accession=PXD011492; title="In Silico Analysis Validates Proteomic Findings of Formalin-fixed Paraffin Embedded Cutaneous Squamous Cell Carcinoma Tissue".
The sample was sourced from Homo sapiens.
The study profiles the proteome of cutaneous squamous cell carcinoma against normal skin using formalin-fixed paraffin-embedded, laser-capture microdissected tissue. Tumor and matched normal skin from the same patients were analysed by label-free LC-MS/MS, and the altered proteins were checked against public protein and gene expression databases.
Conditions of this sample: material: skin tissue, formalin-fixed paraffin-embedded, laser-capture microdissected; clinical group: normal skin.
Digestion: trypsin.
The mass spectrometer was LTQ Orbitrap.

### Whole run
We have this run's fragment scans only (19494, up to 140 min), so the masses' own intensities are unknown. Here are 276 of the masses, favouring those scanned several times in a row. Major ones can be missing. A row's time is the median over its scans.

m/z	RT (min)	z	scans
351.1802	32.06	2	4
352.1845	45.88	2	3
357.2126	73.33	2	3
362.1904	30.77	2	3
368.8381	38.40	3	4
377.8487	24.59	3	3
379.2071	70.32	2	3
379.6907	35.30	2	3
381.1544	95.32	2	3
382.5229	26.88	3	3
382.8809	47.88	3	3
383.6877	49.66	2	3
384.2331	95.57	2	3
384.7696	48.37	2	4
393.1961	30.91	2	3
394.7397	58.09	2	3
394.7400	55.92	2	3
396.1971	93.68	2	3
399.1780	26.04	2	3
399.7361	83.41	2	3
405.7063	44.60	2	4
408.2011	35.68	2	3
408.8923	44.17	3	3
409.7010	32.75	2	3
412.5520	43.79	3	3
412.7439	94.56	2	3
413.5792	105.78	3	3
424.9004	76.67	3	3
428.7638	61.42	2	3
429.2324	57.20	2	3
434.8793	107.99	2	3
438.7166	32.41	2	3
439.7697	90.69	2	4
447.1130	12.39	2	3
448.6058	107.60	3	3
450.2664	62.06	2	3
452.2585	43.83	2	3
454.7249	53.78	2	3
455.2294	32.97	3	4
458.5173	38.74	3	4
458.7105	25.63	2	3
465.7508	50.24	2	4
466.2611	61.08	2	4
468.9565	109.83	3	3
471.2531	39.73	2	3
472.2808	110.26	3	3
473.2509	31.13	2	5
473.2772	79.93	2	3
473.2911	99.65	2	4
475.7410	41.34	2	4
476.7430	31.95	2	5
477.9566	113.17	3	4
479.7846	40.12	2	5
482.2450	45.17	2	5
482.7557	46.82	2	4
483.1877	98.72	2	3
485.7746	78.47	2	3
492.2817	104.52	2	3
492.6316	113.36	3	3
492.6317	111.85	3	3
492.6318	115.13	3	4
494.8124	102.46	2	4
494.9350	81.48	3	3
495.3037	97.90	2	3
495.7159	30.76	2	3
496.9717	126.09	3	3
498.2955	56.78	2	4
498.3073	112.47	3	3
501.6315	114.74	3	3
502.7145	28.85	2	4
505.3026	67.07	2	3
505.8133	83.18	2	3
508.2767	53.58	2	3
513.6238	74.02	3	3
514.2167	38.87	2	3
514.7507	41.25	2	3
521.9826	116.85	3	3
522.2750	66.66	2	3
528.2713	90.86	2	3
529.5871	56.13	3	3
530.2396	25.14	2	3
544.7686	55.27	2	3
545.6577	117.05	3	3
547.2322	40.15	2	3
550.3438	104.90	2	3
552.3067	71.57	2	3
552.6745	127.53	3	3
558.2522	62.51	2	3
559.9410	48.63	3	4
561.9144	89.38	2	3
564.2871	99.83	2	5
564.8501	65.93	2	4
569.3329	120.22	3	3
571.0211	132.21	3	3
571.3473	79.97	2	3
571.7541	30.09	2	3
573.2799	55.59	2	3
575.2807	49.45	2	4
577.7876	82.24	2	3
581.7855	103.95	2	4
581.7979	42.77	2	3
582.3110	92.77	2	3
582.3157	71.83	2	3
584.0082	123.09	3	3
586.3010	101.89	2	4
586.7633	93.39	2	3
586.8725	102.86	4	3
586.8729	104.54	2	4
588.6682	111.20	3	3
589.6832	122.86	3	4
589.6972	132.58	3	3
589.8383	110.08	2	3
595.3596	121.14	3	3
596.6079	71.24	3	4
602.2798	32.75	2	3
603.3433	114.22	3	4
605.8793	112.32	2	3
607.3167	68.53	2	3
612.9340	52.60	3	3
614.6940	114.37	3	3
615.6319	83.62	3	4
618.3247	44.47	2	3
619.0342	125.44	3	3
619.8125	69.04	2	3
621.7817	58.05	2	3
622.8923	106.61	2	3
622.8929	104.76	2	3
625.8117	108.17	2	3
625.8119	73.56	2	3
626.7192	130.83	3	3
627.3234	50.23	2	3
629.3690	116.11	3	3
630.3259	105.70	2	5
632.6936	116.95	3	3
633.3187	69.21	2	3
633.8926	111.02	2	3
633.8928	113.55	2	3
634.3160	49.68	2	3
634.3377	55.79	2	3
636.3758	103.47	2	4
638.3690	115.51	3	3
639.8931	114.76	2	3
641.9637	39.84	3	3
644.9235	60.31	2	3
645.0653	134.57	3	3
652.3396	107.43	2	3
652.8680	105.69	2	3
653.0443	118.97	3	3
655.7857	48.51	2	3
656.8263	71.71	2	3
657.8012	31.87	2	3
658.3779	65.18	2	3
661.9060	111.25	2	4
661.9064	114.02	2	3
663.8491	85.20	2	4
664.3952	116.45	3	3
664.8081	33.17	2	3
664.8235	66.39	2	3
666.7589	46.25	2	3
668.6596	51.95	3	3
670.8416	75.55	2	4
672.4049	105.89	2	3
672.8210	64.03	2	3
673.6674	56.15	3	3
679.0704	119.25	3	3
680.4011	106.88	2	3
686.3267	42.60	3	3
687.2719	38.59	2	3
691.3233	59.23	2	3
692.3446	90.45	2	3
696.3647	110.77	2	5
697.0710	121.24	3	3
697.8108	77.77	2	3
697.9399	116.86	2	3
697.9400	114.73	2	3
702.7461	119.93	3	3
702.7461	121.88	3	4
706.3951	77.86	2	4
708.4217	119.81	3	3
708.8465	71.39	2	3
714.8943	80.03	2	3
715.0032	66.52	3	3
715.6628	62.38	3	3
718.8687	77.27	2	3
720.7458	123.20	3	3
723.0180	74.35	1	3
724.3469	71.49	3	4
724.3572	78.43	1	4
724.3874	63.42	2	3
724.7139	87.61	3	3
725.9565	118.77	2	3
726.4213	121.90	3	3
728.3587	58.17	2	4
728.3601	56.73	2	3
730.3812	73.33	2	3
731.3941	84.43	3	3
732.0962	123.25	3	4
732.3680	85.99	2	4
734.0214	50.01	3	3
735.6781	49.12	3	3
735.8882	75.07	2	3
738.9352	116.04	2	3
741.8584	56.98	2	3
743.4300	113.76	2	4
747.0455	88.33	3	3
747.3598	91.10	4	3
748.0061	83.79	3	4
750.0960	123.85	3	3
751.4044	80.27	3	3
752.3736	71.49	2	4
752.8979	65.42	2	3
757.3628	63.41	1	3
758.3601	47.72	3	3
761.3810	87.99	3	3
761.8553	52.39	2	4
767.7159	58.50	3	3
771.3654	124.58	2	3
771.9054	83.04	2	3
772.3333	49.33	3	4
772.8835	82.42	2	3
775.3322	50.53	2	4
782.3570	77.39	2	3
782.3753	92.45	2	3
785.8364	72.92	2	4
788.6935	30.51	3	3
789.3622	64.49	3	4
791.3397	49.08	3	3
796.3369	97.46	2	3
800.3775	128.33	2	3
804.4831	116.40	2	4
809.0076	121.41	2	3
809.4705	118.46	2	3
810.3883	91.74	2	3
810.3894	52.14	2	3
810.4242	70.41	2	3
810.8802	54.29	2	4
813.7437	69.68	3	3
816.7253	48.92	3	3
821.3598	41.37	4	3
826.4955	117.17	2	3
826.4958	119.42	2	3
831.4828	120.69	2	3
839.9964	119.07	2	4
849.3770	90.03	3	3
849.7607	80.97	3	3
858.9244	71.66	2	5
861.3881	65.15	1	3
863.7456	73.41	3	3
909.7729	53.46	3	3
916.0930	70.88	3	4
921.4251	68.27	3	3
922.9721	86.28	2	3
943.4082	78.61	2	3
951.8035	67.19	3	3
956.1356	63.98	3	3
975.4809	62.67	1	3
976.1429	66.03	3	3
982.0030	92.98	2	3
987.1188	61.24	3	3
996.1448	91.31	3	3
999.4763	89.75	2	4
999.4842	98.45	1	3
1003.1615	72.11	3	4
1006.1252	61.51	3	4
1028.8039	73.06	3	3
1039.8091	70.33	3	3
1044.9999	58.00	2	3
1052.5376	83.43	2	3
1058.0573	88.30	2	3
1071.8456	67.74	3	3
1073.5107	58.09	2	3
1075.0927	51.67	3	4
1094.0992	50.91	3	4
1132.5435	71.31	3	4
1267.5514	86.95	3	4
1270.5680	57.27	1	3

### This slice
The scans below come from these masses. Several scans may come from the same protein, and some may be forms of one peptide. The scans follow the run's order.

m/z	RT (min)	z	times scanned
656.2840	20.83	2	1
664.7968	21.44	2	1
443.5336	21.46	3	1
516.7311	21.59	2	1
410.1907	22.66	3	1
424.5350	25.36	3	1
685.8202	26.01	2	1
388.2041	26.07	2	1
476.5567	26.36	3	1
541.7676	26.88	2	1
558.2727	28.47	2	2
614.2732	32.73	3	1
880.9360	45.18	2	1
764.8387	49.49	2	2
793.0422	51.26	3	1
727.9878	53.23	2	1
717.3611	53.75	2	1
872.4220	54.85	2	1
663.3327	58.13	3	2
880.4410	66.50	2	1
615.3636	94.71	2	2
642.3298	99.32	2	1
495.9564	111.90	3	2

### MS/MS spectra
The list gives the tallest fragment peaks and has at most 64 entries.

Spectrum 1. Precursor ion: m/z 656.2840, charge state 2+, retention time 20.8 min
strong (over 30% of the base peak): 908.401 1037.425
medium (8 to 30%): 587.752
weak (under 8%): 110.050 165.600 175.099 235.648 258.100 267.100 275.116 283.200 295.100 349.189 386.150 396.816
Call: HHEASSQADSSR
How sure: 90%
Next best: none found
Protein: Filaggrin (FLG, P20930)
Explained peaks: 275.116 is b2 | 349.189 is y3 | 386.150 is b3-H2O | 587.752 is y11²⁺ | 908.401 is y9 | 1037.425 is y10

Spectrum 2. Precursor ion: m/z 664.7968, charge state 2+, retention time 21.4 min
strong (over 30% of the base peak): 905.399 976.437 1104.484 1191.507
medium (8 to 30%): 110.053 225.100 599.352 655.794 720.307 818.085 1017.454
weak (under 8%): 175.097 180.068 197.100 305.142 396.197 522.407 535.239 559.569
Call: HSQAGQGQSEGSR
How sure: 99%
Next best: none found
Protein: Filaggrin (FLG, P20930)
Explained peaks: 197.100 is a2 | 225.100 is b2 | 305.142 is b6²⁺ | 535.239 is y5 | 655.794 is p-H2O²⁺ | 720.307 is y7 | 905.399 is y9 | 976.437 is y10 | 1104.484 is y11 | 1191.507 is y12

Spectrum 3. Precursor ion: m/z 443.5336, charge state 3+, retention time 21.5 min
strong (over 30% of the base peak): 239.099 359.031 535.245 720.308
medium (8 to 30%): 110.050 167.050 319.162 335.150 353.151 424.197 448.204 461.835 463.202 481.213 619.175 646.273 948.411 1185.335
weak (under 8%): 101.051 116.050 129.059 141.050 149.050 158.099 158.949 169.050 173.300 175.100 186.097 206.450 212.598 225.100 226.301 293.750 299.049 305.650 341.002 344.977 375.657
Same neutral mass as scan 2, at another charge and at about the same time. Recurring here: scan 2's b2, y5 and y7.
Call: HSQAGQGQSEGSR
How sure: 99%
Next best: none found
Protein: Filaggrin (FLG, P20930)
Explained peaks: 212.598 is b4²⁺ | 225.100 is b2 | 319.162 is y3 | 335.150 is b3-H2O | 353.151 is b3 | 424.197 is b4 | 448.204 is y4 | 463.202 is b5-H2O | 481.213 is b5 | 535.245 is y5 | 646.273 is y6-NH3 | 720.308 is y7

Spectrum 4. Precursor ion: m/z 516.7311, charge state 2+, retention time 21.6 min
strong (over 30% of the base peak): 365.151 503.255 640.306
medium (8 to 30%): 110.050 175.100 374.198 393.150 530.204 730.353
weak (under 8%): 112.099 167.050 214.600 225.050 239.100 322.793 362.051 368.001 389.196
Call: [-17.0265]-QGSHHEQAR
How sure: 90%
Next best: none found
Protein: Filaggrin (FLG, P20930)
Explained peaks: 365.151 is a4 | 389.196 is y6²⁺ | 393.150 is b4 | 503.255 is y4 | 530.204 is b5 | 640.306 is y5

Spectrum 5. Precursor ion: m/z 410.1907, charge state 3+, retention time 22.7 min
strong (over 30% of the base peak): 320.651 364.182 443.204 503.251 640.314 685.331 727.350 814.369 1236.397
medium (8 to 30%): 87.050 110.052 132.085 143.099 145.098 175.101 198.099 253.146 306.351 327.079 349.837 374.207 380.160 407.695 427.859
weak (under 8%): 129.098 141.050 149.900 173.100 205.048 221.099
Call: SGQAASSHEQAR
How sure: 99%
Next best: none found
Protein: Filaggrin (FLG, P20930)
Explained peaks: 320.651 is y5²⁺ | 364.182 is y6²⁺ | 374.207 is y3 | 407.695 is y7²⁺ | 443.204 is y8²⁺ | 503.251 is y4 | 640.314 is y5 | 727.350 is y6 | 814.369 is y7

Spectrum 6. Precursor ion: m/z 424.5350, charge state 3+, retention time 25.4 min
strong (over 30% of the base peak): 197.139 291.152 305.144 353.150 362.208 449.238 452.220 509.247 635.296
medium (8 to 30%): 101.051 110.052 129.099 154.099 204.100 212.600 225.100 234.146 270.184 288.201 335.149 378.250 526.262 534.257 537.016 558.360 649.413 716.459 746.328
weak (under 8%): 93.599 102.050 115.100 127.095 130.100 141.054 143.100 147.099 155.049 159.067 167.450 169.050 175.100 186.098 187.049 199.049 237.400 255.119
Call: HSQVGQGESAGSK
How sure: 99%
Next best: none found
Protein: Filaggrin (FLG, P20930)
Explained peaks: 129.099 is y1-H2O | 130.100 is y1-H2O M+1 | 225.100 is b2 | 234.146 is y2 | 255.119 is b5²⁺ | 335.149 is b3-H2O | 353.150 is b3 | 362.208 is y4 | 449.238 is y5 | 452.220 is b4 | 509.247 is b5 | 635.296 is y7 | 746.328 is y8-NH3

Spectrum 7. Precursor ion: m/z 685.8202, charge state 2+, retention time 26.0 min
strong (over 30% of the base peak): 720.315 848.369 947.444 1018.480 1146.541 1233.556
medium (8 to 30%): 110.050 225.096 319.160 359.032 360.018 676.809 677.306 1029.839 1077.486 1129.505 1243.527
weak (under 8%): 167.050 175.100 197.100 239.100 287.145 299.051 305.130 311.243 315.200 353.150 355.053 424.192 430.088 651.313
Call: HSQAVQGQSEGSR
How sure: 99%
Next best: none found
Protein: Filaggrin (FLG, P20930)
Explained peaks: 197.100 is a2 | 225.096 is b2 | 319.160 is y3 | 353.150 is b3 | 424.192 is b4 | 651.313 is b6 | 676.809 is p-H2O²⁺ | 677.306 is p-NH3²⁺ | 720.315 is y7 | 848.369 is y8 | 947.444 is y9 | 1018.480 is y10 | 1129.505 is y11-NH3 | 1146.541 is y11 | 1233.556 is y12

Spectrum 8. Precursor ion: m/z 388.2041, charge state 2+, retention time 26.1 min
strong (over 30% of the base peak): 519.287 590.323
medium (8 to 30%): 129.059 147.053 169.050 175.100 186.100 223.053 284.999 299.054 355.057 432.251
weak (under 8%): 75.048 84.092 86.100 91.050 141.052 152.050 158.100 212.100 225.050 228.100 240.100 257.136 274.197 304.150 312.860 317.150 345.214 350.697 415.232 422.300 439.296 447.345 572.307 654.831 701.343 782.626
Call: GQASSAVR
How sure: 99%
Next best: none found
Protein: Filaggrin (FLG, P20930)
Explained peaks: 240.100 is b3-NH3 | 274.197 is y2 | 317.150 is internal ASSA | 345.214 is y3 | 350.697 is y7-H2O²⁺ | 415.232 is y4-NH3 | 432.251 is y4 | 519.287 is y5 | 572.307 is y6-H2O | 590.323 is y6 | 701.343 is y7-NH3

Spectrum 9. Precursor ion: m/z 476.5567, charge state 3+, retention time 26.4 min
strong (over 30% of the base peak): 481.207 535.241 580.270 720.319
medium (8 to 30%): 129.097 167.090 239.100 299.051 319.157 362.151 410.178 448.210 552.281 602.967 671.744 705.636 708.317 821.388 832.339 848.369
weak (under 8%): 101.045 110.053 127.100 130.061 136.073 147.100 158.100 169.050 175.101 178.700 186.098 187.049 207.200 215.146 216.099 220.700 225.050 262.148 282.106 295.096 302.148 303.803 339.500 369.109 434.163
Call: [+57.0215]-HSQAVQGQSEGSR
How sure: 40%
Next best: H[+57.0215]SQAVQGQSEGSR (confidence 35%)
Protein: Filaggrin (FLG, P20930), if the peptide is right
Explained peaks for the first candidate: 167.090 is a1 | 216.099 is y4-NH3²⁺ | 262.148 is y2 | 302.148 is y3-NH3 | 410.178 is b3 | 448.210 is y4 | 481.207 is b4 | 535.241 is y5 | 552.281 is a5 | 580.270 is b5 | 708.317 is b6 | 720.319 is y7 | 848.369 is y8

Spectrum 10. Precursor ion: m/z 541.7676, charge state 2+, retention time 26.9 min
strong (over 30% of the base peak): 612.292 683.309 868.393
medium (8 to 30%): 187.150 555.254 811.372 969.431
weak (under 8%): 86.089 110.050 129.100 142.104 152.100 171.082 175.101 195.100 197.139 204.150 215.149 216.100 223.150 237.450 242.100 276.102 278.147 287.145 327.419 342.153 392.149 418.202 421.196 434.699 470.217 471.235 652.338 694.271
Call: LTGGAAGHQDR
How sure: 99%
Next best: none found
Protein: Ly6/PLAUR domain-containing protein 3 (LYPD3, O95274)
Explained peaks: 187.150 is a2 | 342.153 is y6²⁺ | 418.202 is y3 | 434.699 is y9²⁺ | 471.235 is b6 | 555.254 is y4 | 612.292 is y5 | 683.309 is y6 | 811.372 is y8 | 868.393 is y9 | 969.431 is y10

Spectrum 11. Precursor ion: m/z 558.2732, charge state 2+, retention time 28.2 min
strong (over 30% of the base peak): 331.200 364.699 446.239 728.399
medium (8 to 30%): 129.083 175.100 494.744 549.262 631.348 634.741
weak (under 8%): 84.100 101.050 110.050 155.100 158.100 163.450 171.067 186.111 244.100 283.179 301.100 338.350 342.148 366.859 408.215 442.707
Call: GADGSPGKDGVR
How sure: 99%
Next best: none found
Protein: Collagen alpha-1(I) chain (COL1A1, P02452)
Explained peaks: 244.100 is b3 | 283.179 is internal PGK | 301.100 is b4 | 331.200 is y3 | 364.699 is y7²⁺ | 408.215 is y8²⁺ | 446.239 is y4 | 549.262 is p-H2O²⁺ | 631.348 is y6 | 728.399 is y7

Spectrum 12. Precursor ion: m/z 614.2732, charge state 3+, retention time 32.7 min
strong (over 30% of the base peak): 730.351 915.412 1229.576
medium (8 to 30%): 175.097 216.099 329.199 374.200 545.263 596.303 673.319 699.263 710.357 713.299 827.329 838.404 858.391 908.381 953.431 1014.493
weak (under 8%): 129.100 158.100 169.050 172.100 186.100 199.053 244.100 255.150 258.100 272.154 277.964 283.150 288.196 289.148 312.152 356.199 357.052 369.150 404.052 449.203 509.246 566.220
Call: [+57.0215]-ADSSGHSQVGQGQSEGPR
How sure: 65%
Next best: none found
Protein: Filaggrin (FLG, P20930), if the peptide is right
Explained peaks: 216.099 is a2 | 244.100 is b2 | 255.150 is y2-NH3 | 312.152 is y3-NH3 | 329.199 is y3 | 369.150 is internal SSGH | 449.203 is y9-H2O²⁺ | 545.263 is y5 | 673.319 is y6 | 699.263 is b7 | 713.299 is y7-NH3 | 730.351 is y7 | 827.329 is b8 | 858.391 is y8 | 908.381 is b9-H2O | 915.412 is y9 | 1014.493 is y10 | 1229.576 is y12

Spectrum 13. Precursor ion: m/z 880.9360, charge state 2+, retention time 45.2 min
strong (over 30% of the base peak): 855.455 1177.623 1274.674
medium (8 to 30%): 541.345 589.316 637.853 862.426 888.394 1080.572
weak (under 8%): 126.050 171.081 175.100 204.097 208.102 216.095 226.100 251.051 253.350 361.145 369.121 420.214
Call: QPC[+57.0215]TPPPQPQQQQVK
How sure: 90%
Next best: none found
Protein: Cornifin-A (SPRR1A, P35321)
Explained peaks: 369.121 is b3-NH3 | 589.316 is y10²⁺ | 855.455 is y7 | 888.394 is b8-H2O | 1080.572 is y9 | 1177.623 is y10 | 1274.674 is y11

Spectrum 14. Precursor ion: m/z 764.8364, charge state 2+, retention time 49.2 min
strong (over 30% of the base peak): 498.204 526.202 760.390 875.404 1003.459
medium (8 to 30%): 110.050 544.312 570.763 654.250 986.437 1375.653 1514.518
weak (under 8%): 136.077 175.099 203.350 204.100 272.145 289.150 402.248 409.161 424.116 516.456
Call: [-17.0265]-QNYHQDSEAAINR
How sure: 99%
Next best: none found
Protein: Ferritin heavy chain (FTH1, P02794)
Explained peaks: 136.077 is Imm-Y | 289.150 is y2 | 402.248 is y3 | 498.204 is a4 | 526.202 is b4 | 544.312 is y5 | 570.763 is y10²⁺ | 654.250 is b5 | 760.390 is y7 | 875.404 is y8 | 986.437 is y9-NH3 | 1003.459 is y9

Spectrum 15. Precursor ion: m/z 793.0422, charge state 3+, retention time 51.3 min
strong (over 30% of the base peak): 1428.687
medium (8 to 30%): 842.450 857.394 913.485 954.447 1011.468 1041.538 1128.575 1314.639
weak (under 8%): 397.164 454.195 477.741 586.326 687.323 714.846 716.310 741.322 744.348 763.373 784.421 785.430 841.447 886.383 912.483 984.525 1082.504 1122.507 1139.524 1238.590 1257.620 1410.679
Call: GDTGAKGEP[+15.9949]GPVGVQGPP[+15.9949]GPAGEEGK
How sure: 40%
Next best: none found
Protein: Collagen alpha-1(I) chain (COL1A1, P02452), if the peptide is right
Explained peaks: 397.164 is internal EP[+15.9949]GP | 687.323 is y7 | 716.310 is b8 | 744.348 is y8 | 857.394 is y9 | 886.383 is b10 | 954.447 is y10 | 1011.468 is y11 | 1082.504 is b12 | 1122.507 is b13-NH3 | 1139.524 is b13 | 1238.590 is b14

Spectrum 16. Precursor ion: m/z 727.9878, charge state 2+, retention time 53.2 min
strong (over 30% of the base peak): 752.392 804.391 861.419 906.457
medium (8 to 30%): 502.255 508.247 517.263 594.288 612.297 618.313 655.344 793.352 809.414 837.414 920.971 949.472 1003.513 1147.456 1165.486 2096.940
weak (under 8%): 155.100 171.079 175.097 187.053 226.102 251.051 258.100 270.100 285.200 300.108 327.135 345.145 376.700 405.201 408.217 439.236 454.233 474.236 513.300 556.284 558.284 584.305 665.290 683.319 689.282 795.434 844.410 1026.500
Call: unassigned

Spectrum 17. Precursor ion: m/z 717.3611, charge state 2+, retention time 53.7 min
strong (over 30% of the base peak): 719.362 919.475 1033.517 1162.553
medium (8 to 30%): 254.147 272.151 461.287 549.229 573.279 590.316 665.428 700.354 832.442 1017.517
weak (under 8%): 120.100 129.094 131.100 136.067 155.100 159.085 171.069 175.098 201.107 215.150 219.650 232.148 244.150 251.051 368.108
Call: ASLENSLEETKGR
How sure: 99%
Next best: none found
Protein: Keratin, type I cytoskeletal 14 (KRT14, P02533) (or a close relative)
Explained peaks: 254.147 is b3-H2O | 272.151 is b3 | 461.287 is y4 | 590.316 is y5 | 719.362 is y6 | 832.442 is y7 | 919.475 is y8 | 1033.517 is y9 | 1162.553 is y10

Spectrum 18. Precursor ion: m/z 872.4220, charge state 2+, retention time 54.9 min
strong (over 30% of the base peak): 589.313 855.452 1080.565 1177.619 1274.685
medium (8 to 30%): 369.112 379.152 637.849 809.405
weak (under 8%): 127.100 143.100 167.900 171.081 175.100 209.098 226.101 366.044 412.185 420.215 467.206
Relative to scan 13, the neutral mass is about 17.03 Da lighter. Shared peaks include scan 13's y7, y9, y10, y10²⁺ and y11.
Call: [-17.0265]-QPC[+57.0215]TPPPQPQQQQVK
How sure: 90%
Next best: none found
Protein: Cornifin-A (SPRR1A, P35321)
Explained peaks: 209.098 is b2 | 369.112 is b3 | 420.215 is internal PPPQ | 589.313 is y10²⁺ | 637.849 is y11²⁺ | 855.452 is y7 | 1080.565 is y9 | 1177.619 is y10 | 1274.685 is y11

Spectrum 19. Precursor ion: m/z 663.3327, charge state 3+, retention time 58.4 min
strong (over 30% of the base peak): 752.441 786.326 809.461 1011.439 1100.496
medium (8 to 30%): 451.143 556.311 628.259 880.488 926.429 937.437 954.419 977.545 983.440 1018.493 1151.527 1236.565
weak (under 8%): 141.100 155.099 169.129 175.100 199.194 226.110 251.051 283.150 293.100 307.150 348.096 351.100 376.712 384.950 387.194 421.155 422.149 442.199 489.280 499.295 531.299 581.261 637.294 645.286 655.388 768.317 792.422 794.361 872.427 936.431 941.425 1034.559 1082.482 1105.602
Call: [+26.0157]-SGDRGETGPAGPAGPVGPVGAR
How sure: 80%
Next best: none found
Protein: Collagen alpha-1(I) chain (COL1A1, P02452), if the peptide is right
Explained peaks: 376.712 is y8²⁺ | 442.199 is b4 | 489.280 is y11²⁺ | 499.295 is y5 | 556.311 is y6 | 581.261 is b13-H2O²⁺ | 628.259 is b6 | 655.388 is y7 | 752.441 is y8 | 768.317 is b8-H2O | 786.326 is b8 | 792.422 is y9-NH3 | 809.461 is y9 | 880.488 is y10 | 926.429 is a10 | 936.431 is b10-H2O | 954.419 is b10 | 977.545 is y11 | 983.440 is a11 | 1011.439 is b11 | 1034.559 is y12 | 1105.602 is y13 | 1236.565 is b14

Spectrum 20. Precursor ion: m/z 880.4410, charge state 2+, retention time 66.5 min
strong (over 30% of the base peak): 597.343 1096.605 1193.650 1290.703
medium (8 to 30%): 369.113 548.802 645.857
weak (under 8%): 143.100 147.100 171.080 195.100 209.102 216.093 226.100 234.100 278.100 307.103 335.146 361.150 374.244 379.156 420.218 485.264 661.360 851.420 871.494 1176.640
Call: [-17.0265]-QPC[+57.0215]TPPPQLQQQQVK
How sure: 90%
Next best: none found
Protein: Cornifin-B (SPRR1B, P22528)
Explained peaks: 369.113 is b3 | 374.244 is y3 | 420.218 is internal PPPQ | 485.264 is y4-NH3 | 548.802 is y9²⁺ | 597.343 is y10²⁺ | 645.857 is y11²⁺ | 661.360 is internal PPPQLQ | 871.494 is y7 | 1096.605 is y9 | 1176.640 is y10-NH3 | 1193.650 is y10 | 1290.703 is y11

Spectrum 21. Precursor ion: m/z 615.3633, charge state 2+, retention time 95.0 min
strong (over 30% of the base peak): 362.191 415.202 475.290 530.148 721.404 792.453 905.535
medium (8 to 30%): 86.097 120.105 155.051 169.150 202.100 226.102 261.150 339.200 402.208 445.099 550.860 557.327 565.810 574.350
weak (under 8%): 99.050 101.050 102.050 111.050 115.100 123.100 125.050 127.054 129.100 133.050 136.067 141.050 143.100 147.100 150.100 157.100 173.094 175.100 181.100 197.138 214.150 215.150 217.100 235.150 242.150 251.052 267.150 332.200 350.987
Call: VPQIAFVITGGK
How sure: 99%
Next best: none found
Protein: Collagen alpha-3(VI) chain (COL6A3, P12111)
Explained peaks: 86.097 is Imm-L/I | 129.100 is y1-H2O | 214.150 is internal QI-CO | 242.150 is internal QI | 261.150 is y3 | 339.200 is internal PQI | 362.191 is y4 | 475.290 is y5 | 557.327 is y6-NH3 | 565.810 is y11²⁺ | 574.350 is y6 | 721.404 is y7 | 792.453 is y8 | 905.535 is y9

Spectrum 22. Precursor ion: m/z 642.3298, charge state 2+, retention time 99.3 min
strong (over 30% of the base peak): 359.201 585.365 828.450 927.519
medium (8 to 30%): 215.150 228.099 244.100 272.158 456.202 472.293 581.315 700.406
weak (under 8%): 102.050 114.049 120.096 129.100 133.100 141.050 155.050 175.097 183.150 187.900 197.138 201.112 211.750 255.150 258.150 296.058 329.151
Call: [+42.0106]-ANEVQDLLSPR
How sure: 99%
Next best: none found
Protein: Death-associated protein-like 1 (DAPL1, A0PJW8)
Explained peaks: 228.099 is b2 | 255.150 is y2-NH3 | 329.151 is a3 | 359.201 is y3 | 456.202 is b4 | 472.293 is y4 | 585.365 is y5 | 700.406 is y6 | 828.450 is y7 | 927.519 is y8

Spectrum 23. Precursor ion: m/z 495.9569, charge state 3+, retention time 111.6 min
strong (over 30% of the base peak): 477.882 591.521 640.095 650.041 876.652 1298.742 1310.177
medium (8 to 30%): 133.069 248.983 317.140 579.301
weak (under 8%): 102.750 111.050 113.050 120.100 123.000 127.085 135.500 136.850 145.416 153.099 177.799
Call: unassigned

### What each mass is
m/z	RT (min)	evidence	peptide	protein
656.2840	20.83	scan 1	HHEASSQADSSR	FLG
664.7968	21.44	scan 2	HSQAGQGQSEGSR	FLG
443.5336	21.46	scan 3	HSQAGQGQSEGSR	FLG
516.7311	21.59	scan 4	[-17.0265]-QGSHHEQAR	FLG
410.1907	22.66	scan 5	SGQAASSHEQAR	FLG
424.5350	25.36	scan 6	HSQVGQGESAGSK	FLG
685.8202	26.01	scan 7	HSQAVQGQSEGSR	FLG
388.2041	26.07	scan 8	GQASSAVR	FLG
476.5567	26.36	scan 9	[+57.0215]-HSQAVQGQSEGSR (only a guess)	FLG, if the peptide is right
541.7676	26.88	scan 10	LTGGAAGHQDR	LYPD3
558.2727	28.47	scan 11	GADGSPGKDGVR	COL1A1
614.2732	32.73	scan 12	[+57.0215]-ADSSGHSQVGQGQSEGPR (uncertain)	FLG, if the peptide is right
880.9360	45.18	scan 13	QPC[+57.0215]TPPPQPQQQQVK	SPRR1A
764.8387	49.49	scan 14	[-17.0265]-QNYHQDSEAAINR	FTH1
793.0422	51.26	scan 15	GDTGAKGEP[+15.9949]GPVGVQGPP[+15.9949]GPAGEEGK (only a guess)	COL1A1, if the peptide is right
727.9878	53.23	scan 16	unassigned	-
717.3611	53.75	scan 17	ASLENSLEETKGR	KRT14 (or a close relative)
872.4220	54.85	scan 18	[-17.0265]-QPC[+57.0215]TPPPQPQQQQVK	SPRR1A
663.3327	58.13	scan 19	[+26.0157]-SGDRGETGPAGPAGPVGPVGAR (uncertain)	COL1A1, if the peptide is right
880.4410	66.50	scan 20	[-17.0265]-QPC[+57.0215]TPPPQLQQQQVK	SPRR1B
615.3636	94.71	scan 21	VPQIAFVITGGK	COL6A3
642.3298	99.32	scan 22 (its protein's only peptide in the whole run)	[+42.0106]-ANEVQDLLSPR	DAPL1 (rests on one peptide)
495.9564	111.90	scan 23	unassigned	-

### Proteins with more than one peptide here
- Scans 1, 2, 3, 4, 5, 6, 7 and 8: 7 peptides of Filaggrin (FLG, P20930). These scans cover residues 493-501, 588-599, 690-701, 728-735, 925-937, 1573-1585 and 2870-2882 of its 4061 residues. Scans 9 and 12 may belong here too.